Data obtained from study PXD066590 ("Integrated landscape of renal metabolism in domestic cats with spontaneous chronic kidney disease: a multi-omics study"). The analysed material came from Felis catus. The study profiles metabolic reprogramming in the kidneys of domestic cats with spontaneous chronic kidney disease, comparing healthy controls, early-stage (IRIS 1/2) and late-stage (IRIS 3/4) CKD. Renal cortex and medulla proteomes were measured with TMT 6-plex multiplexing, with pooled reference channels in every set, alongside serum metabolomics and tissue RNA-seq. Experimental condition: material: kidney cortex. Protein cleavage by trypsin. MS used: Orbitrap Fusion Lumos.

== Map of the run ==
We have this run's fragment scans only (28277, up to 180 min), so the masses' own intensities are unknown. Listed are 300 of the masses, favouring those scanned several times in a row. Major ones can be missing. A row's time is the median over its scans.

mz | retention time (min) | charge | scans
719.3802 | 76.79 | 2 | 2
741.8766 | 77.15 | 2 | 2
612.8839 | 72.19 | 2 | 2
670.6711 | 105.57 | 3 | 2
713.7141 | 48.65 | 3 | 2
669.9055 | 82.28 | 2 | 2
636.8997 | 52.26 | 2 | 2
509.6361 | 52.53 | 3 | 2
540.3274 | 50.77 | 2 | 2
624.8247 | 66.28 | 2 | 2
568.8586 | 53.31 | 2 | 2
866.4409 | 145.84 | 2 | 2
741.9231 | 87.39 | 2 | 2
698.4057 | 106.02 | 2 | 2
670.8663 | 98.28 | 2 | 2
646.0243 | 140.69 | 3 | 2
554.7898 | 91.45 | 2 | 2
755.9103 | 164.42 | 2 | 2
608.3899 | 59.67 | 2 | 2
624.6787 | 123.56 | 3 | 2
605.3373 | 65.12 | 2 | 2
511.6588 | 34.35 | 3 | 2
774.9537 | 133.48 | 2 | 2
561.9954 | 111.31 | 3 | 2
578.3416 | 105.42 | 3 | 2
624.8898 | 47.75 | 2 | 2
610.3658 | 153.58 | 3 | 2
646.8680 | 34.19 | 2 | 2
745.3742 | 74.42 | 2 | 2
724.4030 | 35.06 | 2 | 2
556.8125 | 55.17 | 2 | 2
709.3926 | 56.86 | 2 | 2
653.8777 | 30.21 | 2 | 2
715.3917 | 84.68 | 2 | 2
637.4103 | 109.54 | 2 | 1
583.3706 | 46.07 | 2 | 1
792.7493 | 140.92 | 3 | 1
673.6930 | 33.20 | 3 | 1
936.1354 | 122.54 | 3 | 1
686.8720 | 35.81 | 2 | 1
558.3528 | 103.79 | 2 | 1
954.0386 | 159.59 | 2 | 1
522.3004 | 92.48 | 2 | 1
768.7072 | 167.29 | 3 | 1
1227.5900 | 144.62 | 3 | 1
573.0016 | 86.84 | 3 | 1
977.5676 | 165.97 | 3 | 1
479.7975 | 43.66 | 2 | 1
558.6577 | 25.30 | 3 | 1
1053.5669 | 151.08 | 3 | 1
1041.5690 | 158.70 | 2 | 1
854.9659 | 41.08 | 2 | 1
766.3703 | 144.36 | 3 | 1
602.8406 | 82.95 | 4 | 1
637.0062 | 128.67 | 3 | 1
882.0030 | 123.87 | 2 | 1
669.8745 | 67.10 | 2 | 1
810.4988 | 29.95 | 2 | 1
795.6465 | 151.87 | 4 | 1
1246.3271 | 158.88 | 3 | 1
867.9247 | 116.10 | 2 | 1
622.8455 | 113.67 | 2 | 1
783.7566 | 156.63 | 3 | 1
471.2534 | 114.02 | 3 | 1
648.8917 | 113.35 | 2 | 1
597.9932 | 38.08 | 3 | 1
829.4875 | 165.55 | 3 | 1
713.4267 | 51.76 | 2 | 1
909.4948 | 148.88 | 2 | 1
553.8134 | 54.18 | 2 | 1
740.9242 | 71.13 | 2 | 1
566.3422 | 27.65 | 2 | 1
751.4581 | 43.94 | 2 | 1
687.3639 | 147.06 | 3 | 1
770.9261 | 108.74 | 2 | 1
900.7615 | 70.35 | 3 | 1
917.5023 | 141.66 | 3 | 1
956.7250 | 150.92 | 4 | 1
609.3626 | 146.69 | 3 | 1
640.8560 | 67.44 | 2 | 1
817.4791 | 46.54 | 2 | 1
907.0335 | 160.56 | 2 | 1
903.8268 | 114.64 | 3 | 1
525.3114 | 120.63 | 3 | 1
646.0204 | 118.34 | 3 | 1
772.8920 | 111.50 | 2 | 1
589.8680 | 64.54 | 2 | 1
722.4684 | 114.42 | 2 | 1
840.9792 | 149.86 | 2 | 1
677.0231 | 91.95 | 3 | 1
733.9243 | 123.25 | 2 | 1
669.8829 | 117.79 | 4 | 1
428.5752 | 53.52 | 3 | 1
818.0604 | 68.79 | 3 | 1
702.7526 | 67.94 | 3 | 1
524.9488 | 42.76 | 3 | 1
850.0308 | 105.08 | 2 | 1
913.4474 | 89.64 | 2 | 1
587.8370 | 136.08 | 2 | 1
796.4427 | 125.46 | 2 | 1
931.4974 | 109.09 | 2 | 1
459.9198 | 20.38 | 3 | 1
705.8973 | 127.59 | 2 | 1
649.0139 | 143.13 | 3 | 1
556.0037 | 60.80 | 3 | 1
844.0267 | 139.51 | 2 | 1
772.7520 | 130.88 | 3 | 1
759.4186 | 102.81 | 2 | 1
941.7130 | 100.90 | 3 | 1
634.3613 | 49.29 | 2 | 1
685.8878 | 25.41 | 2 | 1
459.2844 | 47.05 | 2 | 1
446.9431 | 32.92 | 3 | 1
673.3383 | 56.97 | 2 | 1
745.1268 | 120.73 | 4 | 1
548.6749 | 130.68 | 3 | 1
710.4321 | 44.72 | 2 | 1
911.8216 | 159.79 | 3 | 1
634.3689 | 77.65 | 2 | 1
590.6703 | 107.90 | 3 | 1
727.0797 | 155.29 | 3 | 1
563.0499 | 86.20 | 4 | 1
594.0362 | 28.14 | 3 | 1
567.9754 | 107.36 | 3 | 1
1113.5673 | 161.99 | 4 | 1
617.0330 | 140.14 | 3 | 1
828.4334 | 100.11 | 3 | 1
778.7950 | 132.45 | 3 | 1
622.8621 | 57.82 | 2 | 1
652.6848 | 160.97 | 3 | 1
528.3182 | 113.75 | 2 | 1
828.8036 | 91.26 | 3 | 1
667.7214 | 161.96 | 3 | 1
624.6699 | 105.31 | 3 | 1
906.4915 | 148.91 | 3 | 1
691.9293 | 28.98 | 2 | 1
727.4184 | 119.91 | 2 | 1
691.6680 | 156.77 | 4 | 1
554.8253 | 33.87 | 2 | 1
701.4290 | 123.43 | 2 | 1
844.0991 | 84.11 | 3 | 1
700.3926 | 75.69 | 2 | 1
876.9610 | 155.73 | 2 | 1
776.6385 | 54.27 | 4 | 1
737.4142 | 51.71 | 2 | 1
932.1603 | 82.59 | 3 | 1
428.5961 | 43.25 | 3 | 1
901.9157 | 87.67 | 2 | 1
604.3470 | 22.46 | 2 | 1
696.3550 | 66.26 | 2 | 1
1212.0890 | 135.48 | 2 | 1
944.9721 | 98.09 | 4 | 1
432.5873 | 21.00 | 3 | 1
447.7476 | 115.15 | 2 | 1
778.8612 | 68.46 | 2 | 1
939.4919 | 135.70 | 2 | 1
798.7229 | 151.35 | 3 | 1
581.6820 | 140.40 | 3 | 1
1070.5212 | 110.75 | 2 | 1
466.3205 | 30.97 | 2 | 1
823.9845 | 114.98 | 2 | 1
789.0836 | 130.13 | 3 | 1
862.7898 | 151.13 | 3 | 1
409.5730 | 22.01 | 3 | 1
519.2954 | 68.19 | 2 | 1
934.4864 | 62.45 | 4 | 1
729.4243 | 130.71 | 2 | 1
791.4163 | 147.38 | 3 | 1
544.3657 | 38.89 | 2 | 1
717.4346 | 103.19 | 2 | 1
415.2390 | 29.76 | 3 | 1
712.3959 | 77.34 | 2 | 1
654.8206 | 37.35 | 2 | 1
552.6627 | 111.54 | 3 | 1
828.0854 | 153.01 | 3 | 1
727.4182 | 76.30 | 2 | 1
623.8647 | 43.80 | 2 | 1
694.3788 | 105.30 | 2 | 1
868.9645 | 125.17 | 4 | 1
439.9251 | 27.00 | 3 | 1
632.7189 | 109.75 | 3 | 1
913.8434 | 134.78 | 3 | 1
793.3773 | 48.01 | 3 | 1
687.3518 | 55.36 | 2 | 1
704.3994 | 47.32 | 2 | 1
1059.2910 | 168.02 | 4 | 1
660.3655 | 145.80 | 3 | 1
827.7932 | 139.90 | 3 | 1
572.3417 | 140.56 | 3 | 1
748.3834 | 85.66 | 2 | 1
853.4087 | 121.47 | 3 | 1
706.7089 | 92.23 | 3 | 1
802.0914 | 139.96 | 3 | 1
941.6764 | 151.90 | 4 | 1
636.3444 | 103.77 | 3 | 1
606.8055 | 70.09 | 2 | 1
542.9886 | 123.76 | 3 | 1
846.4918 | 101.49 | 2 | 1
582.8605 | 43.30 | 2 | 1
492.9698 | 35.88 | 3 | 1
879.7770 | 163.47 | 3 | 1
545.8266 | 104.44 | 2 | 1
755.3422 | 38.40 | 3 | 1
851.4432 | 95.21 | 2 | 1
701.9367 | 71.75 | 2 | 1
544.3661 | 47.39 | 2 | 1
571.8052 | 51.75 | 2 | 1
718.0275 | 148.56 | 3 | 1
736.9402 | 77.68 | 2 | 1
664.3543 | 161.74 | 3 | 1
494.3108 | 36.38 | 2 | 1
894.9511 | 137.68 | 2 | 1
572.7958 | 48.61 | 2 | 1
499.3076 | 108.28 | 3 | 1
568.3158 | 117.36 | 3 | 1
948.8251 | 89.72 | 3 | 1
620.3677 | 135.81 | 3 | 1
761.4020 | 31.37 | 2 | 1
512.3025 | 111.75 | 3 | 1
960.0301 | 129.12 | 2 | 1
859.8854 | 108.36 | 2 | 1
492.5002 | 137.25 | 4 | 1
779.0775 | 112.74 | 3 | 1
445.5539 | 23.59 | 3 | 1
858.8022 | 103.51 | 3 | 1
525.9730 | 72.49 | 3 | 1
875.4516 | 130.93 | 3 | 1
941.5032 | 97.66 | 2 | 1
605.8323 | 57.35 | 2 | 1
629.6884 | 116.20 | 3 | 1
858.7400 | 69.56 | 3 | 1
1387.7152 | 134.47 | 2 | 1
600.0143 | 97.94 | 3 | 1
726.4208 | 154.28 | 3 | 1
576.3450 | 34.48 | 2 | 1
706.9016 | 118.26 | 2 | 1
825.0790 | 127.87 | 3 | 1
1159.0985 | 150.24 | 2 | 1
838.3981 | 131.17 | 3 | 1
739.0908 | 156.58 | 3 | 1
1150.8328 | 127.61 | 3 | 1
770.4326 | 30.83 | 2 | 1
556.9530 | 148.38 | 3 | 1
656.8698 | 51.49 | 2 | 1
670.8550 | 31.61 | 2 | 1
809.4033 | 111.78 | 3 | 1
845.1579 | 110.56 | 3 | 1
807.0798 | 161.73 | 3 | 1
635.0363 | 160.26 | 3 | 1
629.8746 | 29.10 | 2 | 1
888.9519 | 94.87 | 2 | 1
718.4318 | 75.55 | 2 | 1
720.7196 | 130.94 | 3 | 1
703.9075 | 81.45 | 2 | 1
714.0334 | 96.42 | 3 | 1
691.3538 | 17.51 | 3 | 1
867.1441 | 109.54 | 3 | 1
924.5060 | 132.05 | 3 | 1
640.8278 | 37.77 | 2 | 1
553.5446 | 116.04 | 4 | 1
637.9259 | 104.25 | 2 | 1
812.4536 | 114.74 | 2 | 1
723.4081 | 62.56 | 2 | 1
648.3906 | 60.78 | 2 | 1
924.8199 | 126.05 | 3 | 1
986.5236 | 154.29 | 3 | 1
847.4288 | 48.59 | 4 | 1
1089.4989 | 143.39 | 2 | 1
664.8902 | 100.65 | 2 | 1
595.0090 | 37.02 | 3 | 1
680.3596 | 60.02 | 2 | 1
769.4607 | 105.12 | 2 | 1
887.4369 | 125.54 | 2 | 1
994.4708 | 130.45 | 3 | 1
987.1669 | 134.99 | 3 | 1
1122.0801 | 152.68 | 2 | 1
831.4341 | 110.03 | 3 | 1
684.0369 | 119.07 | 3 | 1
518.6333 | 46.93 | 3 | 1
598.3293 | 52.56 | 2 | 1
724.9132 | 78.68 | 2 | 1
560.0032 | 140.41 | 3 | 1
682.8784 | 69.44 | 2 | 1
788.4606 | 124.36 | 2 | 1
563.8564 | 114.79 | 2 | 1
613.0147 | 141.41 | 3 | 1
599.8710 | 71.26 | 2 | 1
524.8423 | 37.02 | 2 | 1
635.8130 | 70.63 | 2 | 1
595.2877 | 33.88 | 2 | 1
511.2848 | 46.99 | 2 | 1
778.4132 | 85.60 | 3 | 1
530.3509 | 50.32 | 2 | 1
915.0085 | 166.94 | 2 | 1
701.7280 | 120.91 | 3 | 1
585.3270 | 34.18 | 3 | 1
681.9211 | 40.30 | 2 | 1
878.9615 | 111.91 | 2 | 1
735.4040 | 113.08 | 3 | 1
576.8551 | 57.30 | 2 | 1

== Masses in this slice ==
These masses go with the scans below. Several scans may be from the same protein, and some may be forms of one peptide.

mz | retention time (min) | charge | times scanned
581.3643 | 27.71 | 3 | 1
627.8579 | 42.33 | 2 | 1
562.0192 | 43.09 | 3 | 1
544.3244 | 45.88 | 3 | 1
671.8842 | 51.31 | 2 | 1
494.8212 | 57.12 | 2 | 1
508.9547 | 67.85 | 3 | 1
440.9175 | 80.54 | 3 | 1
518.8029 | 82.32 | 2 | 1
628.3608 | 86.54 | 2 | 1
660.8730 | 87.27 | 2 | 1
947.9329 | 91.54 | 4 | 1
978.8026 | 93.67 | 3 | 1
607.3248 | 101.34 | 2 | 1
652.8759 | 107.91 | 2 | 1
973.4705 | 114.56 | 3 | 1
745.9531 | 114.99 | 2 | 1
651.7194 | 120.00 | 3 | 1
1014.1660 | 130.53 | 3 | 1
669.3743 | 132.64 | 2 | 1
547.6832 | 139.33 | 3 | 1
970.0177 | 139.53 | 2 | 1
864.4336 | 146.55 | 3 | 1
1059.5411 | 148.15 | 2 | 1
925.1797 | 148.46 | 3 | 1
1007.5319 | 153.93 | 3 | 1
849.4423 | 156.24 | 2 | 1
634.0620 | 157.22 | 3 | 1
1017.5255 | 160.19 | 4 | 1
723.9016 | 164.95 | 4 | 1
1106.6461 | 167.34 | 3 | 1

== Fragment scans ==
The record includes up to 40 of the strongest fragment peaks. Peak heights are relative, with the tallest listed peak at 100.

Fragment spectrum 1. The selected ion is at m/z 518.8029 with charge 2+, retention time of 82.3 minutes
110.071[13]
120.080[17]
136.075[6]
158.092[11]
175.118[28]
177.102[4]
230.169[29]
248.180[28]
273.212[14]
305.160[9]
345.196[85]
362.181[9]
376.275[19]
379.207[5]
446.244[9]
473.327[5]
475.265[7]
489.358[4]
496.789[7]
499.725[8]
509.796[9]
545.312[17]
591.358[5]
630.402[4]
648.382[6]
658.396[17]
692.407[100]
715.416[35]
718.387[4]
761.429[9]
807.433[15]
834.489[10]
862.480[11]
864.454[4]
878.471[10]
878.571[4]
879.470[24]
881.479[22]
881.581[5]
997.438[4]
Fragment assignments:
m/z 175.12: y1 +R
m/z 379.21: y3 +GF
m/z 591.36: y5 +VL
m/z 692.41: y6 +T
m/z 345.20: b1 +[+229.1629]-N[+0.9840]
m/z 446.24: b2 +T
m/z 545.31: b3 +V
m/z 658.40: b4 +L
m/z 715.42: b5 +G
m/z 862.48: b6 +F
m/z 158.09: y1-NH3
m/z 305.16: y2-NH3
m/z 362.18: y3-NH3
m/z 475.27: y4-NH3
m/z 630.40: a4
m/z 834.49: a6
m/z 509.80: prec-H2O++
m/z 120.08: imm(F)
m/z 230.17: whole tag
Sequence: [+229.1629]-N[+0.9840]TVLGFR [99%]
From: D-amino-acid oxidase (DAO, A0ABI8ACL7)

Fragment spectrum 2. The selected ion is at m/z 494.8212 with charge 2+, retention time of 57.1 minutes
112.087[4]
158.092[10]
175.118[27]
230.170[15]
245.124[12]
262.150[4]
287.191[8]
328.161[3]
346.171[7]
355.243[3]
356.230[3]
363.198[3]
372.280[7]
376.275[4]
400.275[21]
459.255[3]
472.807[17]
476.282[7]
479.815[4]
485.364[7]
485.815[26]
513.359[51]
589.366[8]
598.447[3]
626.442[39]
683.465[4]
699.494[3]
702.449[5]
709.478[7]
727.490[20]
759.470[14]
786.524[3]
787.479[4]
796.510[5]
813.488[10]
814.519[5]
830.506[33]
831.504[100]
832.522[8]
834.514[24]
Fragment assignments:
m/z 175.12: y1 +R
m/z 262.15: y2 +S
m/z 363.20: y3 +T
m/z 476.28: y4 +L
m/z 589.37: y5 +I
m/z 702.45: y6 +L
m/z 287.19: b1 +[+229.1629]-G
m/z 400.28: b2 +L
m/z 513.36: b3 +I
m/z 626.44: b4 +L
m/z 727.49: b5 +T
m/z 814.52: b6 +S
m/z 158.09: y1-NH3
m/z 245.12: y2-NH3
m/z 346.17: y3-NH3
m/z 459.26: y4-NH3
m/z 709.48: b5-H2O
m/z 796.51: b6-H2O
m/z 372.28: a2
m/z 485.36: a3
m/z 598.45: a4
m/z 699.49: a5
m/z 786.52: a6
m/z 485.82: prec-H2O++
m/z 112.09: imm(R-NH3)
m/z 230.17: whole tag
Sequence: [+229.1629]-GLILTSR [99%]
From: DJ-1/PfpI domain-containing protein (PARK7, A0ABI7ZWL6)

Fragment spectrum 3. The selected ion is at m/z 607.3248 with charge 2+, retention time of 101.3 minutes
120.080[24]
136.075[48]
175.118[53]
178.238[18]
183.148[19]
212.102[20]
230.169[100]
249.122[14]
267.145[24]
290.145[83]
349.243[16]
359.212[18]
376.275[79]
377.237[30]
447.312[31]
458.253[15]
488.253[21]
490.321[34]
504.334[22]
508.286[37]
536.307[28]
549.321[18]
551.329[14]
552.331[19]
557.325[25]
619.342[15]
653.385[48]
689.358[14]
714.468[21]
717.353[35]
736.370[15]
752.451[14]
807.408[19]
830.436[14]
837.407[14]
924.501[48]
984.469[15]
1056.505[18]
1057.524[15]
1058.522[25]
Fragment assignments:
m/z 175.12: y1 +R
m/z 290.15: y2 +D
m/z 837.41: y7
m/z 377.24: b1 +[+229.1629]-F
m/z 490.32: b2 +L
m/z 653.39: b3 +Y
m/z 752.45: b4 +V
m/z 924.50: b6 +GD
m/z 349.24: a1
m/z 120.08: imm(F)
m/z 136.08: imm(Y)
m/z 230.17: whole tag
Sequence: [+229.1629]-FLYVGDDR [99%]
From: Guanine deaminase (GDA, A0ABI7ZYE6)

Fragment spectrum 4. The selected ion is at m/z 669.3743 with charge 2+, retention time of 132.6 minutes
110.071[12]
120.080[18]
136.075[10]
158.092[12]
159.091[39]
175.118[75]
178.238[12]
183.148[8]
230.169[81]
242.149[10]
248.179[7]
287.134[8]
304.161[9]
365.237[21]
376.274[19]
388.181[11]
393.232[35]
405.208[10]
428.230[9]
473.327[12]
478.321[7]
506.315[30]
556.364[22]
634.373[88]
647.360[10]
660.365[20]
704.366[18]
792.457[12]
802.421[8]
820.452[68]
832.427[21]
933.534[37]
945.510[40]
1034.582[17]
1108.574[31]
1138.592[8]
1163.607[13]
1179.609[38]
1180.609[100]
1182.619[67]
Fragment assignments:
m/z 175.12: y1 +R
m/z 304.16: y2 +E
m/z 405.21: y3 +T
m/z 704.37: y5 +WL
m/z 832.43: y6 +Q
m/z 945.51: y7 +L
m/z 393.23: b1 +[+229.1629]-Y
m/z 506.32: b2 +L
m/z 634.37: b3 +Q
m/z 820.45: b4 +W
m/z 933.53: b5 +L
m/z 1034.58: b6 +T
m/z 158.09: y1-NH3
m/z 287.13: y2-NH3
m/z 388.18: y3-NH3
m/z 365.24: a1
m/z 478.32: a2
m/z 792.46: a4
m/z 660.37: prec-H2O++
m/z 242.15: internal-LQ
m/z 428.23: internal-LQW
m/z 136.08: imm(Y)
m/z 159.09: imm(W)
m/z 230.17: whole tag
Sequence: [+229.1629]-YLQWLTER [99%]
From: D-amino-acid oxidase (DAO, A0ABI8ACL7)

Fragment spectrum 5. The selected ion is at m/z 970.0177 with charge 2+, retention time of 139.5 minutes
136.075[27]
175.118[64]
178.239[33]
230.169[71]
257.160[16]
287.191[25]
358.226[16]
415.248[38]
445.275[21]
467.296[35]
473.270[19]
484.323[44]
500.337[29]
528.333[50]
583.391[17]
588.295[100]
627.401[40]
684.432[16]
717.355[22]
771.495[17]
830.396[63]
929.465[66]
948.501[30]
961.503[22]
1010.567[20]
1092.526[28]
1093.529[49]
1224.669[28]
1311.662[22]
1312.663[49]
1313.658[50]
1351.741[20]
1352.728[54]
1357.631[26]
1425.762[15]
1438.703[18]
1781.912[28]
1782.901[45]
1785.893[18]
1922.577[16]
Fragment assignments:
m/z 175.12: y1 +R
m/z 484.32: y4 +PLV
m/z 583.39: y5 +V
m/z 684.43: y6 +T
m/z 1010.57: y8 +YY
m/z 1351.74: y11 +QNV
m/z 287.19: b1 +[+229.1629]-G
m/z 473.27: b2 +W
m/z 588.30: b3 +D
m/z 830.40: b5 +QN
m/z 929.47: b6 +V
m/z 1092.53: b7 +Y
m/z 257.16: y2-NH3
m/z 467.30: y4-NH3
m/z 415.25: y7-H2O++
m/z 445.28: a2
m/z 961.50: prec-NH3++
m/z 136.08: imm(Y)
m/z 230.17: whole tag
Sequence: [+229.1629]-GWDQNVYYTVPLVR [99%]
From: NIPSNAP domain-containing protein (NIPSNAP1, A0ABI7ZCK1)

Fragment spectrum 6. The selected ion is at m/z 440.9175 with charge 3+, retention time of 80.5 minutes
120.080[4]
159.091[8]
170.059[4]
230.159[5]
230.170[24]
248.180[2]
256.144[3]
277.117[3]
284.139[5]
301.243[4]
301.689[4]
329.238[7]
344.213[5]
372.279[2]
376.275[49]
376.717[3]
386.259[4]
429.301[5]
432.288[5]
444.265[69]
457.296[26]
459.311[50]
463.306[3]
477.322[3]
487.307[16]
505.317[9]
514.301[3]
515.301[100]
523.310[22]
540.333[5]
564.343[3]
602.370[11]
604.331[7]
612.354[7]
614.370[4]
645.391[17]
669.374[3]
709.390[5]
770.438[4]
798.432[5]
Fragment assignments:
m/z 376.28: y1 +K[+229.1629]
m/z 523.31: y2 +M[+15.9949]
m/z 709.39: y3 +W
m/z 329.24: b1 +[+229.1629]-V
m/z 444.27: b2 +D
m/z 515.30: b3 +A
m/z 612.35: b4 +P
m/z 798.43: b5 +W
m/z 459.31: y2-CH4SO
m/z 645.39: y3-CH4SO
m/z 301.24: a1
m/z 487.31: a3
m/z 770.44: a5
m/z 256.14: internal-PW-CO
m/z 284.14: internal-PW
m/z 159.09: imm(W)
m/z 230.17: whole tag
Sequence: [+229.1629]-VDAPWM[+15.9949]K[+229.1629] [99%]
From: D-amino-acid oxidase (DAO, A0ABI8ACL7)

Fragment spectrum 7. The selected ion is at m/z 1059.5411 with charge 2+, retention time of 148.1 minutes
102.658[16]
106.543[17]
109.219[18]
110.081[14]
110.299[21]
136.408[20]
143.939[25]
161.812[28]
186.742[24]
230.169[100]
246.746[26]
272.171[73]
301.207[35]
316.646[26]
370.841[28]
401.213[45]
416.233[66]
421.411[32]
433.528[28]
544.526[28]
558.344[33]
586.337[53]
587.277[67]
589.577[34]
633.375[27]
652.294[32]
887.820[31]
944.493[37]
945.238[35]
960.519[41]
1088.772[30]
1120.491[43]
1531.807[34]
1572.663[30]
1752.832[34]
Fragment assignments:
m/z 272.17: y2 +PR
m/z 401.21: y3 +E
m/z 587.28: y5 +AD
m/z 301.21: b1 +[+229.1629]-A
m/z 416.23: b2 +D
m/z 586.34: b4 +GL
m/z 1531.81: b13
m/z 558.34: a4
m/z 230.17: whole tag
Sequence: [+229.1629]-ADGLVSLLTTSEDADEPR [90%]
From: Galactokinase 1 (GALK1, A0ABI8ADP9)

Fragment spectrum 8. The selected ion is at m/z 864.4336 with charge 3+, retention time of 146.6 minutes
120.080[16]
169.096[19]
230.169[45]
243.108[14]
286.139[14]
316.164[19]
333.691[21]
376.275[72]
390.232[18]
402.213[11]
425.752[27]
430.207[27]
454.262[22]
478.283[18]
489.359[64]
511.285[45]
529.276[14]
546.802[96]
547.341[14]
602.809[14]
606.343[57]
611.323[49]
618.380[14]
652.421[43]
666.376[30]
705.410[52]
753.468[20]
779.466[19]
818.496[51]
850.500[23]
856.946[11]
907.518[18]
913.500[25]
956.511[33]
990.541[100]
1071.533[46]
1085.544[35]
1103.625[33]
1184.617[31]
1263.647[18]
Fragment assignments:
m/z 376.28: y1 +K[+229.1629]
m/z 489.36: y2 +L
m/z 652.42: y3 +Y
m/z 753.47: y4 +T
m/z 913.50: y5 +C[+57.0215]
m/z 1085.54: y7 +GD
m/z 478.28: b2 +[+229.1629]-TF
m/z 606.34: b3 +Q
m/z 705.41: b4 +V
m/z 818.50: b5 +L
m/z 990.54: b7 +GD
m/z 1103.63: b8 +L
m/z 1263.65: b9 +C[+57.0215]
m/z 286.14: internal-LGD
m/z 120.08: imm(F)
m/z 230.17: whole tag
Sequence: [+229.1629]-TFQVLGDLC[+57.0215]NEGDC[+57.0215]TYLK[+229.1629] [99%]
From: Methylcrotonoyl-CoA carboxylase 1 (MCCC1, A0ABI7YYC7)

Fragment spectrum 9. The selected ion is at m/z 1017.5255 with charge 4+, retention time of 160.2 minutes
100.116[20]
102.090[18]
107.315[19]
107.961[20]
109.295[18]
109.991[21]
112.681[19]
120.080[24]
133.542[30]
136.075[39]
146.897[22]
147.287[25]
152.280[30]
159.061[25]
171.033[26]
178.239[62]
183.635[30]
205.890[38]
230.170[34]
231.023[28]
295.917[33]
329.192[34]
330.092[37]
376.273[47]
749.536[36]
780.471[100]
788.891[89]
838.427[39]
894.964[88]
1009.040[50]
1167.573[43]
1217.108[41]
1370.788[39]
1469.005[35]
Fragment assignments:
m/z 329.19: y3 +PGR
m/z 780.47: y7
m/z 788.89: b13++
m/z 838.43: b14++ +V
m/z 894.96: b15++ +I
m/z 1167.57: b20++
m/z 1217.11: b21++ +V
m/z 120.08: imm(F)
m/z 230.17: whole tag
Sequence: [+229.1629]-VESFEEVARGGADVIINC[+57.0215]TGVWAGSLQPDPLLQPGR [60%] / another sequence or form [40%]
From: D-amino-acid oxidase (DAO, A0ABI8ACL7), if the peptide is right

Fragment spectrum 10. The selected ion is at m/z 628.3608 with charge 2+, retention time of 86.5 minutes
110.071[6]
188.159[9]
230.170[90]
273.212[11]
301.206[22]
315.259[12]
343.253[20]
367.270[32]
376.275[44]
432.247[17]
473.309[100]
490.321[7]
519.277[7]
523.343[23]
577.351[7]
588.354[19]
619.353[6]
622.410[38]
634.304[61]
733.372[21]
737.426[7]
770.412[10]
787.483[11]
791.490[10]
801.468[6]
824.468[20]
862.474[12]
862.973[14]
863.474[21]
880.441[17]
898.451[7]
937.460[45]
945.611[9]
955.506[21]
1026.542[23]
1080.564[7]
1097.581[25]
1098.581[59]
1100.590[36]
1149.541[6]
Fragment assignments:
m/z 376.28: y1 +K[+229.1629]
m/z 523.34: y2 +F
m/z 622.41: y3 +V
m/z 824.47: y5 +SD
m/z 955.51: y6 +M
m/z 301.21: b1 +[+229.1629]-A
m/z 432.25: b2 +M
m/z 519.28: b3 +S
m/z 634.30: b4 +D
m/z 733.37: b5 +V
m/z 880.44: b6 +F
m/z 273.21: a1
m/z 619.35: prec-H2O++
m/z 230.17: whole tag
Sequence: [+229.1629]-AMSDVFK[+229.1629] [99%]
From: Methylcrotonoyl-CoA carboxylase 1 (MCCC1, A0ABI7YYC7)

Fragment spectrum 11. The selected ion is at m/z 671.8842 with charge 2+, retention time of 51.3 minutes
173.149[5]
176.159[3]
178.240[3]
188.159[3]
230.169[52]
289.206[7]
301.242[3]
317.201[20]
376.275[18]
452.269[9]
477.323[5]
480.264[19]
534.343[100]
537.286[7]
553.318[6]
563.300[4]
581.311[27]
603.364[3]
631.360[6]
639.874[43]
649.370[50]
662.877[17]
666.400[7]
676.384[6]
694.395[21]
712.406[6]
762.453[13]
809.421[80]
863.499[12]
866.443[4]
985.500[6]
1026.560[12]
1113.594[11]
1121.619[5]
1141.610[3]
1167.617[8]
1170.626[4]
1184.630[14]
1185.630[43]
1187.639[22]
Fragment assignments: none
Sequence: no confident match

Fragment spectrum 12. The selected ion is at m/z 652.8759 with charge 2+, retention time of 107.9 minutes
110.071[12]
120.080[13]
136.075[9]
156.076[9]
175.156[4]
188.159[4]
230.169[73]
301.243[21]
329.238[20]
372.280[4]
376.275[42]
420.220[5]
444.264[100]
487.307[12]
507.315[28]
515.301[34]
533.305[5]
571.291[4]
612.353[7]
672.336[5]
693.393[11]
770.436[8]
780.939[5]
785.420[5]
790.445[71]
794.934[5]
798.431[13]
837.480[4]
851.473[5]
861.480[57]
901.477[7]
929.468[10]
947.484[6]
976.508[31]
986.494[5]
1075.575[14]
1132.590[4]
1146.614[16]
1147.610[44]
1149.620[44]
Relative to scan 6, this peptide measures about 15.99 Da lighter. The peaks in common include scan 6's b1, b2, b3, b4, b5 and y1. Shifted by that mass: that scan's y2 to 507.32, y3 to 693.39.
Fragment assignments:
m/z 376.28: y1 +K[+229.1629]
m/z 507.32: y2 +M
m/z 693.39: y3 +W
m/z 790.45: y4 +P
m/z 861.48: y5 +A
m/z 976.51: y6 +D
m/z 329.24: b1 +[+229.1629]-V
m/z 444.26: b2 +D
m/z 515.30: b3 +A
m/z 612.35: b4 +P
m/z 798.43: b5 +W
m/z 929.47: b6 +M
m/z 301.24: a1
m/z 487.31: a3
m/z 770.44: a5
m/z 901.48: a6
m/z 230.17: whole tag
Sequence: [+229.1629]-VDAPWMK[+229.1629] [99%]
From: D-amino-acid oxidase (DAO, A0ABI8ACL7)

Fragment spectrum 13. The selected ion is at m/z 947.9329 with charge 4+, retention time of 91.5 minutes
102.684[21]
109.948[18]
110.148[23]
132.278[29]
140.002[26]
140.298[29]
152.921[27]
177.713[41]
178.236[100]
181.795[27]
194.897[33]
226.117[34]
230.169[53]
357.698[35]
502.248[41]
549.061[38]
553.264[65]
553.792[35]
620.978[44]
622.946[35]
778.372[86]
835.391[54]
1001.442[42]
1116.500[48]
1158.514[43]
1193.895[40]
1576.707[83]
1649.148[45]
Fragment assignments:
m/z 1116.50: y9
m/z 1576.71: y13
m/z 1001.44: y18++
m/z 1158.51: y22++
m/z 553.26: b2 +[+229.1629]-YC[+57.0215]
m/z 778.37: b4 +PQ
m/z 835.39: b5 +G
m/z 226.12: internal-GPA
m/z 230.17: whole tag
Sequence: [+229.1629]-YC[+57.0215]PQGPAADGGAVAAGDGPAEAPEYAPYRQEEASH [60%] / another sequence or form [40%]
From: Calponin (CNN2, A0ABI8A900), if the peptide is right

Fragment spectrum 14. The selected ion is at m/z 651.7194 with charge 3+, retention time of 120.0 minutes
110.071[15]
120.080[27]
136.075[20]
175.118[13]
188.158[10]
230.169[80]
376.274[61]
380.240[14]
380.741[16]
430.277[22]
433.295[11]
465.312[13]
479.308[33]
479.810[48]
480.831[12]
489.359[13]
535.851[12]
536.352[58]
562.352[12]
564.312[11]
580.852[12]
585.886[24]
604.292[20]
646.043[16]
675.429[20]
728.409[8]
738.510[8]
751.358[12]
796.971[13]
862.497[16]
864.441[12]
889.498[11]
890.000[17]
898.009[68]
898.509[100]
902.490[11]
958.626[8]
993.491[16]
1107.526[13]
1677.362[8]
Fragment assignments:
m/z 376.27: y1 +K[+229.1629]
m/z 480.83: y4++ +NIK[+229.1629]
m/z 675.43: y7++ +FLE
m/z 796.97: y9++ +NE
m/z 604.29: b3 +[+229.1629]-MNE
m/z 751.36: b4 +F
m/z 864.44: b5 +L
m/z 993.49: b6 +E
m/z 1107.53: b7 +N
m/z 536.35: y5-H2O++
m/z 646.04: prec-NH3+++
m/z 120.08: imm(F)
m/z 230.17: whole tag
Sequence: [+229.1629]-MNEFLENIK[+229.1629]K[+229.1629] [98%]
From: NIPSNAP domain-containing protein (NIPSNAP3B, A0ABI7WQD2)

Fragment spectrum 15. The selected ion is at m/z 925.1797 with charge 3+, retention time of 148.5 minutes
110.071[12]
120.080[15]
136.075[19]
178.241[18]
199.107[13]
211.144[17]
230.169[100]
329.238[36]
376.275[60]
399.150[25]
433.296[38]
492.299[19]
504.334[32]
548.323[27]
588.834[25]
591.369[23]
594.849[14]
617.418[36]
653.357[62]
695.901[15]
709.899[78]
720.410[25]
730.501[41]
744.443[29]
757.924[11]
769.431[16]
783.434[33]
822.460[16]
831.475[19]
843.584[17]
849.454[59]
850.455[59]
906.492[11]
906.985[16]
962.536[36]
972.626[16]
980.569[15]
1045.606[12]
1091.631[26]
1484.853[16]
Fragment assignments:
m/z 376.28: y1 +K[+229.1629]
m/z 433.30: y2 +G
m/z 548.32: y3 +N[+0.9840]
m/z 744.44: y5 +PV
m/z 831.48: y6 +S
m/z 1045.61: y8 +TL
m/z 588.83: b6++
m/z 653.36: b7++ +E
m/z 709.90: b8++ +L
m/z 783.43: b9++ +F
m/z 120.08: imm(F)
m/z 136.08: imm(Y)
m/z 230.17: whole tag
Sequence: [+229.1629]-DK[+229.1629]PVYDELFYTLSPVN[+0.9840]GK[+229.1629] [99%]
From: EH domain containing 4 (EHD4, A0ABI7XMM9)

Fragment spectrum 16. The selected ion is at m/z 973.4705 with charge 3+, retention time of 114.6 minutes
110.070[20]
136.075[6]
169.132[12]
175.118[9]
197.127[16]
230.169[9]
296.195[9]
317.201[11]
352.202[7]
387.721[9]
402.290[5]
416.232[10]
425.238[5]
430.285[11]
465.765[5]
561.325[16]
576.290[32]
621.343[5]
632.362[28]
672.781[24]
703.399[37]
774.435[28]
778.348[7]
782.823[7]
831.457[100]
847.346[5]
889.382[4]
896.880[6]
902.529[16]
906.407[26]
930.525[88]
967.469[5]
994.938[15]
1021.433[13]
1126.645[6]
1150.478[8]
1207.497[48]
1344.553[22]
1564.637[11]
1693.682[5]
Fragment assignments:
m/z 175.12: y1 +R
m/z 576.29: y4 +QC[+57.0215]L
m/z 778.35: y6 +SD
m/z 906.41: y7 +Q
m/z 1021.43: y8 +D
m/z 1150.48: y9 +E
m/z 1207.50: y10 +G
m/z 1344.55: y11 +H
m/z 672.78: y11++
m/z 1564.64: y13 +GY
m/z 782.82: y13++
m/z 1693.68: y14 +E
m/z 847.35: y14++
m/z 896.88: y15++ +V
m/z 994.94: y17++ +PV
m/z 317.20: b1 +[+229.1629]-S
m/z 430.29: b2 +I
m/z 561.33: b3 +M
m/z 632.36: b4 +A
m/z 703.40: b5 +A
m/z 774.44: b6 +A
m/z 831.46: b7 +G
m/z 930.53: b8 +V
m/z 1126.65: b10 +PV
m/z 889.38: y7-NH3
m/z 402.29: a2
m/z 902.53: a8
m/z 967.47: prec-H2O+++
m/z 169.13: internal-VP-CO
m/z 197.13: internal-VP
m/z 296.20: internal-VPV
m/z 425.24: internal-PVVE
m/z 110.07: imm(H)
m/z 136.08: imm(Y)
m/z 230.17: whole tag
Sequence: [+229.1629]-SIMAAAGVPVVEGYHGEDQSDQC[+57.0215]LR [99%]
From: Methylcrotonoyl-CoA carboxylase 1 (MCCC1, A0ABI7YYC7)

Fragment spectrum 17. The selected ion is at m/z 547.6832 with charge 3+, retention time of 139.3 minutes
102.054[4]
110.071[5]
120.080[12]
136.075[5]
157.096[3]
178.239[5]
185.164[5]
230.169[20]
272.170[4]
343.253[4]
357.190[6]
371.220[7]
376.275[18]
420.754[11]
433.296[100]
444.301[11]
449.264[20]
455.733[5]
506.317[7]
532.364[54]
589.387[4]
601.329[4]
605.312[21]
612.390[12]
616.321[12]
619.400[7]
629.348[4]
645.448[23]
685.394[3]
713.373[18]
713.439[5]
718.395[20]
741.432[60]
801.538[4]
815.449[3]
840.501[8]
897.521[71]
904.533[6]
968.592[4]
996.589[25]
Fragment assignments:
m/z 376.28: y1 +K[+229.1629]
m/z 433.30: y2 +G
m/z 532.36: y3 +V
m/z 645.45: y4 +L
m/z 801.54: y6 +GV
m/z 343.25: b1 +[+229.1629]-I
m/z 444.30: b2 +T
m/z 612.39: b4 +PA
m/z 741.43: b5 +E
m/z 840.50: b6 +V
m/z 897.52: b7 +G
m/z 996.59: b8 +V
m/z 506.32: y8-H2O++
m/z 713.44: a5
m/z 968.59: a8
m/z 157.10: internal-VG
m/z 102.05: imm(E)
m/z 230.17: whole tag
Sequence: [+229.1629]-ITPAEVGVLVGK[+229.1629] [99%]
From: Profilin (PFN1, A0ABI7ZTY4)

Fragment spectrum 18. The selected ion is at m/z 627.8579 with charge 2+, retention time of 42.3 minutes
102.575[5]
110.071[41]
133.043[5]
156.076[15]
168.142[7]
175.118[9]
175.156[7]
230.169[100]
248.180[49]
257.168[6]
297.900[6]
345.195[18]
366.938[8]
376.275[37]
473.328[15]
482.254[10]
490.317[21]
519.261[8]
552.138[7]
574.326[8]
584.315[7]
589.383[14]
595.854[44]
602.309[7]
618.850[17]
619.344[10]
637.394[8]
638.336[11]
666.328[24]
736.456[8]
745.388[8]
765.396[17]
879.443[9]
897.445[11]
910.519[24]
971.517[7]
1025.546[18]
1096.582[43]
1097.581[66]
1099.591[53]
Fragment assignments:
m/z 376.28: y1 +K[+229.1629]
m/z 490.32: y2 +N
m/z 589.38: y3 +V
m/z 736.46: y4 +F
m/z 910.52: y6 +SS
m/z 345.20: b1 +[+229.1629]-D
m/z 519.26: b3 +SS
m/z 666.33: b4 +F
m/z 765.40: b5 +V
m/z 879.44: b6 +N
m/z 638.34: a4
m/z 618.85: prec-H2O++
m/z 619.34: prec-NH3++
m/z 230.17: whole tag
Sequence: [+229.1629]-DSSFVNK[+229.1629] [99%]
From: MACPF domain-containing protein (C8A, A0ABI8A625)

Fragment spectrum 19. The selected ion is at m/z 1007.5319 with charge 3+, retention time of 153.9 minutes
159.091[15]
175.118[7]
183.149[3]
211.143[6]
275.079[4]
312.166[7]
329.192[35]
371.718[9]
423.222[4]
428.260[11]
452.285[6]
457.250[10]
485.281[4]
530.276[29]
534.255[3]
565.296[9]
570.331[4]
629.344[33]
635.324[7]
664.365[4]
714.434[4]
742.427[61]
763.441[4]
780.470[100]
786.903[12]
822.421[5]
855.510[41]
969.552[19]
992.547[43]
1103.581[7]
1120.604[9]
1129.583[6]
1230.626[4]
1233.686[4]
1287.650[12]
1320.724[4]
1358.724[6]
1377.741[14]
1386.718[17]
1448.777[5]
Fragment assignments:
m/z 175.12: y1 +R
m/z 329.19: y3 +PG
m/z 457.25: y4 +Q
m/z 570.33: y5 +L
m/z 780.47: y7 +PL
m/z 992.55: y9 +PD
m/z 1120.60: y10 +Q
m/z 1233.69: y11 +L
m/z 1320.72: y12 +S
m/z 1377.74: y13 +G
m/z 1448.78: y14 +A
m/z 530.28: b4
m/z 629.34: b5 +V
m/z 742.43: b6 +I
m/z 855.51: b7 +I
m/z 969.55: b8 +N
m/z 1129.58: b9 +C[+57.0215]
m/z 1230.63: b10 +T
m/z 1287.65: b11 +G
m/z 1386.72: b12 +V
m/z 312.17: y3-NH3
m/z 763.44: y7-NH3
m/z 1103.58: y10-NH3
m/z 714.43: a6
m/z 1358.72: a12
m/z 183.15: internal-PL-CO
m/z 211.14: internal-PL
m/z 275.08: internal-NC[+57.0215]
m/z 423.22: internal-PDPL
m/z 452.29: internal-PLLQ
m/z 664.37: internal-PDPLLQ
m/z 159.09: imm(W)
Sequence: [+229.1629]-GGADVIINC[+57.0215]TGVWAGSLQPDPLLQPGR [99%]
From: D-amino-acid oxidase (DAO, A0ABI8ACL7)

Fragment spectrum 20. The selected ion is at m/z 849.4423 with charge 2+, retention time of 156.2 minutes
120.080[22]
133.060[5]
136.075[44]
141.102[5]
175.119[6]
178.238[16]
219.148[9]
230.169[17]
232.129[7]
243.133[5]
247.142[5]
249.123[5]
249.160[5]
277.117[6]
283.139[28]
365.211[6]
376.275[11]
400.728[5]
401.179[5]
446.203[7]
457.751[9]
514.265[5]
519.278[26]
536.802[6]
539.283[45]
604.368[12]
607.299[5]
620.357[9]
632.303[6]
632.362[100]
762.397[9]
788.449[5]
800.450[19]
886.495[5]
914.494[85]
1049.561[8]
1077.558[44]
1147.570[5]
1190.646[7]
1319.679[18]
Fragment assignments:
m/z 133.06: y1 +N
m/z 232.13: y2 +V
m/z 519.28: b3 +[+229.1629]-TGM
m/z 632.36: b4 +L
m/z 800.45: b6 +PA
m/z 914.49: b7 +N
m/z 1077.56: b8 +Y
m/z 1190.65: b9 +I
m/z 1319.68: b10 +E
m/z 604.37: a4
m/z 886.50: a7
m/z 1049.56: a8
m/z 219.15: internal-FV-CO
m/z 243.13: internal-IE
m/z 247.14: internal-FV
m/z 249.12: internal-EF-CO
m/z 277.12: internal-EF
m/z 283.14: internal-PAN
m/z 446.20: internal-PANY
m/z 120.08: imm(F)
m/z 136.08: imm(Y)
m/z 230.17: whole tag
Sequence: [+229.1629]-TGMLPANYIEFVN [99%]
From: SH3 domain-containing protein (NEBL, A0ABI7Y4Q7)

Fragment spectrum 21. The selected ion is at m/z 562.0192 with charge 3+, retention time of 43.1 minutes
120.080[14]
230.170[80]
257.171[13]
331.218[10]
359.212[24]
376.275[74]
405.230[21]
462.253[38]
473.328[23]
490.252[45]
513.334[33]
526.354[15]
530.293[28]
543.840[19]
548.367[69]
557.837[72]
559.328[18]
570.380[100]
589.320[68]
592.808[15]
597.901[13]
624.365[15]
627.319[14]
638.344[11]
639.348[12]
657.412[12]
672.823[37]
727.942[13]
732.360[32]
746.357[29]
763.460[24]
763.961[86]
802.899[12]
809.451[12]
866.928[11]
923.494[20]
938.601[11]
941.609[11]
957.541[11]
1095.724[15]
Fragment assignments:
m/z 376.28: y1 +K[+229.1629]
m/z 473.33: y2 +P
m/z 570.38: y3 +P
m/z 1095.72: y6 +PAK[+229.1629]
m/z 548.37: y6++
m/z 597.90: y7++ +V
m/z 359.21: b1 +[+229.1629]-E
m/z 490.25: b2 +M
m/z 589.32: b3 +V
m/z 557.84: b6++ +PAK[+229.1629]
m/z 331.22: a1
m/z 462.25: a2
m/z 526.35: internal-PAK[+229.1629]
m/z 230.17: whole tag
Sequence: [+229.1629]-EMVPAK[+229.1629]PPK[+229.1629] [99%]
From: 2-hydroxyacyl-CoA lyase 2 (ILVBL, A0ABI7ZVR3)

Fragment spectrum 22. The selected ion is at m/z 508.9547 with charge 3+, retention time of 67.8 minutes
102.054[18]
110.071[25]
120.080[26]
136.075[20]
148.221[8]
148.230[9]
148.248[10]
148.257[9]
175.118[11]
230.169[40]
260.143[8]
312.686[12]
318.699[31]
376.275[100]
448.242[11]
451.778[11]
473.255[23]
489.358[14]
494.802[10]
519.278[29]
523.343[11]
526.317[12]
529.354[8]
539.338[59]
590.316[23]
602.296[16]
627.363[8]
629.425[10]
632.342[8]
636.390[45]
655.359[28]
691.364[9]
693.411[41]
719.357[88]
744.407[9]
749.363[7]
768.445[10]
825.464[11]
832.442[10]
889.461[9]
Fragment assignments:
m/z 376.28: y1 +K[+229.1629]
m/z 539.34: y2 +Y
m/z 636.39: y3 +P
m/z 318.70: y3++
m/z 693.41: y4 +G
m/z 448.24: b2 +[+229.1629]-AM[+15.9949]
m/z 519.28: b3 +A
m/z 590.32: b4 +A
m/z 719.36: b5 +E
m/z 832.44: b6 +L
m/z 889.46: b7 +G
m/z 526.32: b4-CH4SO
m/z 655.36: b5-CH4SO
m/z 768.45: b6-CH4SO
m/z 825.46: b7-CH4SO
m/z 691.36: a5
m/z 102.05: imm(E)
m/z 136.08: imm(Y)
m/z 230.17: whole tag
Sequence: [+229.1629]-AM[+15.9949]AAELGPYK[+229.1629] [99%]
From: Carbonyl reductase [NADPH] 2-like (A0ABI7Y459)

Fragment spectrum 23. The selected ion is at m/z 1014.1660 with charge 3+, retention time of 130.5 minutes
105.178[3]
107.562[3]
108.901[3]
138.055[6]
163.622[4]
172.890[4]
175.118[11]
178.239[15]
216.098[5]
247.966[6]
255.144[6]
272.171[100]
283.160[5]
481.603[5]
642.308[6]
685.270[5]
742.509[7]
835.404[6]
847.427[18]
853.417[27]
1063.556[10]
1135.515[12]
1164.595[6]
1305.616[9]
Fragment assignments:
m/z 175.12: y1 +R
m/z 272.17: y2 +P
m/z 847.43: y7
m/z 1135.52: y9 +C[+57.0215]Q
m/z 1305.62: y11 +GL
m/z 853.42: b7
m/z 1063.56: b9 +PL
m/z 1164.60: b10 +T
m/z 255.14: y2-NH3
m/z 835.40: b7-H2O
m/z 216.10: internal-TN
m/z 642.31: internal-PLTNTD
Sequence: VYADRFTPLTNTDVAAGLC[+57.0215]QPYLSDPR [90%]
From: D-amino-acid oxidase (DAO, A0ABI8ACL7)

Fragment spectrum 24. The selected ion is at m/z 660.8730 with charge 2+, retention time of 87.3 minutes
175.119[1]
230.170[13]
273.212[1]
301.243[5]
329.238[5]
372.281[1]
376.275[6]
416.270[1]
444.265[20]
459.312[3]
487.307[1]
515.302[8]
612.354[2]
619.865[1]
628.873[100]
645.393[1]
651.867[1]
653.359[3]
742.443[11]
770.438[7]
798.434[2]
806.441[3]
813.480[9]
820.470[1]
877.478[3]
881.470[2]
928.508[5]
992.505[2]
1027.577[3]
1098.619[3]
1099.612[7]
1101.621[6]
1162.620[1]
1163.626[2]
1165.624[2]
Same neutral mass as scan 6, in a different charge state, but 7 min later. Shared peaks include that scan's b1, b2, b3, b4, b5 and y1.
Fragment assignments:
m/z 376.28: y1 +K[+229.1629]
m/z 806.44: y4 +PWM[+15.9949]
m/z 877.48: y5 +A
m/z 992.51: y6 +D
m/z 329.24: b1 +[+229.1629]-V
m/z 444.27: b2 +D
m/z 515.30: b3 +A
m/z 612.35: b4 +P
m/z 798.43: b5 +W
m/z 459.31: y2-CH4SO
m/z 645.39: y3-CH4SO
m/z 742.44: y4-CH4SO
m/z 813.48: y5-CH4SO
m/z 928.51: y6-CH4SO
m/z 881.47: b6-CH4SO
m/z 301.24: a1
m/z 416.27: a2
m/z 487.31: a3
m/z 770.44: a5
m/z 628.87: prec-CH4SO++
m/z 651.87: prec-H2O++
m/z 230.17: whole tag
Sequence: [+229.1629]-VDAPWM[+15.9949]K[+229.1629] [99%]
From: D-amino-acid oxidase (DAO, A0ABI8ACL7)

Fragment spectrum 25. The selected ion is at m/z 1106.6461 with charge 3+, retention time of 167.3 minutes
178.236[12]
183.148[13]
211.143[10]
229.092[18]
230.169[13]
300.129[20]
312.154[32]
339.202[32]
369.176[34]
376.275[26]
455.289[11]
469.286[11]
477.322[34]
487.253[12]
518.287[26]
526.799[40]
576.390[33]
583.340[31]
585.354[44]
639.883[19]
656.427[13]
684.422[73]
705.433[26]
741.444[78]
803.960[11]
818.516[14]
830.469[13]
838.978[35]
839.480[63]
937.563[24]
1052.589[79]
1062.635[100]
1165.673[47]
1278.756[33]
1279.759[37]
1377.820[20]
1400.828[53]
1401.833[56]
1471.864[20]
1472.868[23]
Fragment assignments:
m/z 376.28: y1 +K[+229.1629]
m/z 477.32: y2 +T
m/z 576.39: y3 +V
m/z 705.43: y4 +E
m/z 818.52: y5 +L
m/z 1062.64: y7 +PF
m/z 1400.83: y10 +PLQ
m/z 1471.86: y11 +A
m/z 585.35: b4
m/z 684.42: b5 +V
m/z 741.44: b6 +G
m/z 937.56: b8 +PV
m/z 1052.59: b9 +D
m/z 1165.67: b10 +L
m/z 1278.76: b11 +L
m/z 1377.82: b12 +V
m/z 656.43: a5
m/z 183.15: internal-PL-CO
m/z 211.14: internal-PL
m/z 229.09: internal-NN
m/z 300.13: internal-NNA
m/z 312.15: internal-PVD
m/z 339.20: internal-PLQ
m/z 369.18: internal-GPVD
m/z 487.25: internal-PFLE
m/z 230.17: whole tag
m/z 1279.76: b11 13C
m/z 1401.83: y10 13C
m/z 1472.87: y11 13C
Sequence: [+229.1629]-ALGNVGPVDLLVNNAAVAPLQPFLEVTK[+229.1629] [99%]
From: Carbonyl reductase [NADPH] 2-like (A0ABI7Y459)

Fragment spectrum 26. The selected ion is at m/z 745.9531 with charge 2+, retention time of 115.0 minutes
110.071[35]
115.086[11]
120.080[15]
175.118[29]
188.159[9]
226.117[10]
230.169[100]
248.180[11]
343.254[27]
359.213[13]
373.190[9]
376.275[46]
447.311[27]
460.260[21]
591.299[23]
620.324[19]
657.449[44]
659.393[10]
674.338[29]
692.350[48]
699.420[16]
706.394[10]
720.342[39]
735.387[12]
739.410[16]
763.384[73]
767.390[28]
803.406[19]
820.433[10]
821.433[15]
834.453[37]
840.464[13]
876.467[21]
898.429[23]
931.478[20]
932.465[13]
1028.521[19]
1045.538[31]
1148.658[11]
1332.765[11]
Fragment assignments:
m/z 376.28: y1 +K[+229.1629]
m/z 447.31: y2 +A
m/z 657.45: y4 +PL
m/z 1148.66: y8
m/z 343.25: b1 +[+229.1629]-L
m/z 706.39: b4 +FSE
m/z 834.45: b5 +Q
m/z 120.08: imm(F)
m/z 230.17: whole tag
Sequence: [+229.1629]-LFSEQPLAK[+229.1629] [98%]
From: Small ribosomal subunit protein mS33 (MRPS33, A0ABI7YU16)

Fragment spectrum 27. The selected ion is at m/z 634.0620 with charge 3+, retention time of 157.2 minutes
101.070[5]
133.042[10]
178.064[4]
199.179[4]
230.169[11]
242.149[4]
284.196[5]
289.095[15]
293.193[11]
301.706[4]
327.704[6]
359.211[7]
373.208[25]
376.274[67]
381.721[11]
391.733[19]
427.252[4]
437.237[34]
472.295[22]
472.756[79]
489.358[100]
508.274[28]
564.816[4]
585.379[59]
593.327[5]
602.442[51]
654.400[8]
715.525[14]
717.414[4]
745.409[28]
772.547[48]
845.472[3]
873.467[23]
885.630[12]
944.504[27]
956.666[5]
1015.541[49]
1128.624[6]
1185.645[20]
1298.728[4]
Fragment assignments:
m/z 376.27: y1 +K[+229.1629]
m/z 489.36: y2 +L
m/z 602.44: y3 +I
m/z 715.53: y4 +L
m/z 772.55: y5 +G
m/z 885.63: y6 +L
m/z 956.67: y7 +A
m/z 359.21: b1 +[+229.1629]-E
m/z 472.30: b2 +L
m/z 585.38: b3 +L
m/z 745.41: b4 +C[+57.0215]
m/z 873.47: b5 +Q
m/z 944.50: b6 +A
m/z 1015.54: b7 +A
m/z 1128.62: b8 +L
m/z 1185.65: b9 +G
m/z 1298.73: b10 +L
m/z 717.41: a4
m/z 845.47: a5
m/z 242.15: internal-ALG
m/z 284.20: internal-LGL
m/z 289.10: internal-C[+57.0215]Q
m/z 101.07: imm(Q)
m/z 133.04: imm(C(cam))
m/z 230.17: whole tag
Sequence: [+229.1629]-ELLC[+57.0215]QAALGLILK[+229.1629] [99%]
From: Methylcrotonoyl-CoA carboxylase 1 (MCCC1, A0ABI7YYC7)

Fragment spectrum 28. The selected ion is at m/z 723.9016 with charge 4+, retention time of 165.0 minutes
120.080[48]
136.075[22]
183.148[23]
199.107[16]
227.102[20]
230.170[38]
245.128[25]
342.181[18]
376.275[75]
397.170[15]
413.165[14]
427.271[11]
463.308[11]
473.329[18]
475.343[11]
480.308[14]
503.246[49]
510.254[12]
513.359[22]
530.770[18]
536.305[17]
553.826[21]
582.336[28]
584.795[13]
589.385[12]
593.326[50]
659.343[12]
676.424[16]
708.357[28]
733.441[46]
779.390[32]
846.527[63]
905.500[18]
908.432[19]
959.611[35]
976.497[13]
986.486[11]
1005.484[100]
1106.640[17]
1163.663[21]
Fragment assignments:
m/z 376.28: y1 +K[+229.1629]
m/z 536.31: y2 +C[+57.0215]
m/z 593.33: y3 +G
m/z 708.36: y4 +D
m/z 779.39: y5 +A
m/z 908.43: y6 +E
m/z 1005.48: y7 +P
m/z 503.25: y7++
m/z 513.36: b3 +[+229.1629]-ALV
m/z 676.42: b4 +Y
m/z 733.44: b5 +G
m/z 846.53: b6 +I
m/z 959.61: b7 +L
m/z 1106.64: b8 +M[+15.9949]
m/z 1163.66: b9 +G
m/z 199.11: internal-PE-CO
m/z 227.10: internal-PE
m/z 245.13: internal-PF
m/z 342.18: internal-PFP
m/z 413.17: internal-PEAD
m/z 120.08: imm(F)
m/z 136.08: imm(Y)
m/z 230.17: whole tag
Sequence: [+229.1629]-ALVYGILM[+15.9949]GVAVPFPIPEADGC[+57.0215]K[+229.1629] with an M+1 precursor [99%]
From: NPC intracellular cholesterol transporter 2 (NPC2, M3X1L5)

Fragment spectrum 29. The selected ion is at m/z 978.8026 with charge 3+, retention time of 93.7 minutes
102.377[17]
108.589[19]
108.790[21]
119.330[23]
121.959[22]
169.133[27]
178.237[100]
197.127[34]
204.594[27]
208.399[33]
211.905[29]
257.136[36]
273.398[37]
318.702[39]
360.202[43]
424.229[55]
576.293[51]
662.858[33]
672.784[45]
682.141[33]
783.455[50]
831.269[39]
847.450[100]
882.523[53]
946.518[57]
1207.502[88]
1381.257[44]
Against scan 16, the neutral mass is about 16.00 Da heavier. Shared peaks include scan 16's y4, y10 and y11++. Moved by the same mass: scan 16's b7 to 847.45, b8 to 946.52.
Fragment assignments:
m/z 576.29: y4
m/z 1207.50: y10
m/z 672.78: y11++ +H
m/z 847.45: b7
m/z 946.52: b8 +V
m/z 783.46: b7-CH4SO
m/z 882.52: b8-CH4SO
Sequence: [+229.1629]-SIM[+15.9949]AAAGVPVVEGYHGEDQSDQC[+57.0215]LR [60%] / another sequence or form [40%]
From: Methylcrotonoyl-CoA carboxylase 1 (MCCC1, A0ABI7YYC7), if the peptide is right

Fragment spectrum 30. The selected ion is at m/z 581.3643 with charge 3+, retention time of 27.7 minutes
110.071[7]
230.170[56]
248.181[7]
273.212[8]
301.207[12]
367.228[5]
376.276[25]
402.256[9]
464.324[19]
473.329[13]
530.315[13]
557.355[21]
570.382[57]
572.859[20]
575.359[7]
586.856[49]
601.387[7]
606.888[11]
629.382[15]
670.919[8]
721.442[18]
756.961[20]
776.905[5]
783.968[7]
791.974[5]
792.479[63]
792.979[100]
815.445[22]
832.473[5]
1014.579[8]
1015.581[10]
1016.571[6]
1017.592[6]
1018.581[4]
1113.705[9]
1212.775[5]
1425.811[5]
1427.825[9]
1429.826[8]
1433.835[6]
Fragment assignments:
m/z 376.28: y1 +K[+229.1629]
m/z 473.33: y2 +P
m/z 570.38: y3 +P
m/z 464.32: y4++ +K[+229.1629]
m/z 1113.71: y6 +GE
m/z 557.36: y6++
m/z 1212.78: y7 +V
m/z 606.89: y7++
m/z 670.92: y8++ +Q
m/z 721.44: y9++ +T
m/z 301.21: b1 +[+229.1629]-A
m/z 402.26: b2 +T
m/z 530.32: b3 +Q
m/z 629.38: b4 +V
m/z 815.45: b6 +GE
m/z 586.86: b7++ +K[+229.1629]
m/z 273.21: a1
m/z 601.39: a4
m/z 575.36: prec-H2O+++
m/z 230.17: whole tag
Sequence: [+229.1629]-ATQVGEK[+229.1629]PPK[+229.1629] [99%]
From: WH1 domain-containing protein (VASP, A0ABI8AJN7)

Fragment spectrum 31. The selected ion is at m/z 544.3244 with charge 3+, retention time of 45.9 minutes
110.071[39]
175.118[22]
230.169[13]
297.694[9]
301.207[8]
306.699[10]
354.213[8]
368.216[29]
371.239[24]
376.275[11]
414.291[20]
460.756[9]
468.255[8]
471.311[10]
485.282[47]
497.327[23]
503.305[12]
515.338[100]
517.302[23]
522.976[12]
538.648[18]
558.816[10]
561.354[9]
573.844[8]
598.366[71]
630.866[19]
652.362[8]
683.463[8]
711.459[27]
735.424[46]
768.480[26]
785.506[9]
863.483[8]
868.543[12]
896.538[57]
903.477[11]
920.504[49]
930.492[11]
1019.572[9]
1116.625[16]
Fragment assignments:
m/z 175.12: y1 +R
m/z 371.24: y3 +PV
m/z 485.28: y4 +N
m/z 598.37: y5 +L
m/z 735.42: y6 +H
m/z 368.22: y6++
m/z 863.48: y7 +Q
m/z 920.50: y8 +G
m/z 460.76: y8++
m/z 1019.57: y9 +V
m/z 1116.63: y10 +P
m/z 558.82: y10++
m/z 301.21: b1 +[+229.1629]-A
m/z 414.29: b2 +L
m/z 515.34: b3 +T
m/z 711.46: b5 +PV
m/z 768.48: b6 +G
m/z 896.54: b7 +Q
m/z 517.30: b8++ +H
m/z 573.84: b9++ +L
m/z 630.87: b10++ +N
m/z 354.21: y3-NH3
m/z 468.26: y4-NH3
m/z 903.48: y8-NH3
m/z 497.33: b3-H2O
m/z 683.46: a5
m/z 868.54: a7
m/z 538.65: prec-NH3+++
m/z 110.07: imm(H)
m/z 230.17: whole tag
Sequence: [+229.1629]-ALTPVGQHLNPVR [99%]
From: 2-hydroxyacyl-CoA lyase 2 (ILVBL, A0ABI7ZVR3)

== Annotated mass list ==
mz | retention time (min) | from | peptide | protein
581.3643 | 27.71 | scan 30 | [+229.1629]-ATQVGEK[+229.1629]PPK[+229.1629] | VASP
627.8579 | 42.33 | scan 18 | [+229.1629]-DSSFVNK[+229.1629] | C8A
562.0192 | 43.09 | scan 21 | [+229.1629]-EMVPAK[+229.1629]PPK[+229.1629] | ILVBL
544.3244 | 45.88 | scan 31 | [+229.1629]-ALTPVGQHLNPVR | ILVBL
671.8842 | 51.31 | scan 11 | unlabelled | -
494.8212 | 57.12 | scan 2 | [+229.1629]-GLILTSR | PARK7
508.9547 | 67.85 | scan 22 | [+229.1629]-AM[+15.9949]AAELGPYK[+229.1629] | Carbonyl reductase [NADPH] 2-like (A0ABI7Y459)
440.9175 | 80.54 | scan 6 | [+229.1629]-VDAPWM[+15.9949]K[+229.1629] | DAO
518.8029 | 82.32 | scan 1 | [+229.1629]-N[+0.9840]TVLGFR | DAO
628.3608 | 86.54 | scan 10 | [+229.1629]-AMSDVFK[+229.1629] | MCCC1
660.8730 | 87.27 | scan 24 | [+229.1629]-VDAPWM[+15.9949]K[+229.1629] | DAO
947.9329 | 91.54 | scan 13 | [+229.1629]-YC[+57.0215]PQGPAADGGAVAAGDGPAEAPEYAPYRQEEASH (uncertain) | CNN2, if the peptide is right
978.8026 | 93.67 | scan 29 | [+229.1629]-SIM[+15.9949]AAAGVPVVEGYHGEDQSDQC[+57.0215]LR (uncertain) | MCCC1, if the peptide is right
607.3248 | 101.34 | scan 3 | [+229.1629]-FLYVGDDR | GDA
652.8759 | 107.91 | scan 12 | [+229.1629]-VDAPWMK[+229.1629] | DAO
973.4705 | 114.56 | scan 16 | [+229.1629]-SIMAAAGVPVVEGYHGEDQSDQC[+57.0215]LR | MCCC1
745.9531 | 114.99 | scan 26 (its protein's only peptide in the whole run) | [+229.1629]-LFSEQPLAK[+229.1629] | MRPS33 (rests on one peptide)
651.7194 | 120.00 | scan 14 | [+229.1629]-MNEFLENIK[+229.1629]K[+229.1629] | NIPSNAP3B
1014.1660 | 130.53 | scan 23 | VYADRFTPLTNTDVAAGLC[+57.0215]QPYLSDPR | DAO
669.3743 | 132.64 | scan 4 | [+229.1629]-YLQWLTER | DAO
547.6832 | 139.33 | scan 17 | [+229.1629]-ITPAEVGVLVGK[+229.1629] | PFN1
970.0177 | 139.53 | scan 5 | [+229.1629]-GWDQNVYYTVPLVR | NIPSNAP1
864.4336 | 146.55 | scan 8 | [+229.1629]-TFQVLGDLC[+57.0215]NEGDC[+57.0215]TYLK[+229.1629] | MCCC1
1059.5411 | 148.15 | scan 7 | [+229.1629]-ADGLVSLLTTSEDADEPR | GALK1
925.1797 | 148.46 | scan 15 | [+229.1629]-DK[+229.1629]PVYDELFYTLSPVN[+0.9840]GK[+229.1629] | EHD4
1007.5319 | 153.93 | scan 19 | [+229.1629]-GGADVIINC[+57.0215]TGVWAGSLQPDPLLQPGR | DAO
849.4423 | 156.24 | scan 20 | [+229.1629]-TGMLPANYIEFVN | NEBL
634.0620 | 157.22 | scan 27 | [+229.1629]-ELLC[+57.0215]QAALGLILK[+229.1629] | MCCC1
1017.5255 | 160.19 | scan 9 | [+229.1629]-VESFEEVARGGADVIINC[+57.0215]TGVWAGSLQPDPLLQPGR (uncertain) | DAO, if the peptide is right
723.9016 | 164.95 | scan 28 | [+229.1629]-ALVYGILM[+15.9949]GVAVPFPIPEADGC[+57.0215]K[+229.1629] with an M+1 precursor | NPC2
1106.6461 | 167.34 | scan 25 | [+229.1629]-ALGNVGPVDLLVNNAAVAPLQPFLEVTK[+229.1629] | Carbonyl reductase [NADPH] 2-like (A0ABI7Y459)

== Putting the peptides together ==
- Scans 1, 4, 6, 12, 19, 23 and 24: 5 peptides of D-amino-acid oxidase (DAO, A0ABI8ACL7). These scans cover residues 34-60, 109-115, 144-151, 173-199 and 305-311 of its 447 residues. Scan 9 may belong here too.
- Scans 8, 10, 16 and 27: 4 peptides of Methylcrotonoyl-CoA carboxylase 1 (MCCC1, A0ABI7YYC7). These scans cover residues 168-192, 506-518, 521-527 and 582-599 of its 725 residues. Scan 29 may belong here too.
- Scans 21 and 31: 2 peptides of 2-hydroxyacyl-CoA lyase 2 (ILVBL, A0ABI7ZVR3). These scans cover residues 239-247 and 498-510 of its 692 residues.
- Scans 22 and 25: 2 peptides of Carbonyl reductase [NADPH] 2-like (A0ABI7Y459). These scans cover residues 140-167 and 232-241 of its 314 residues.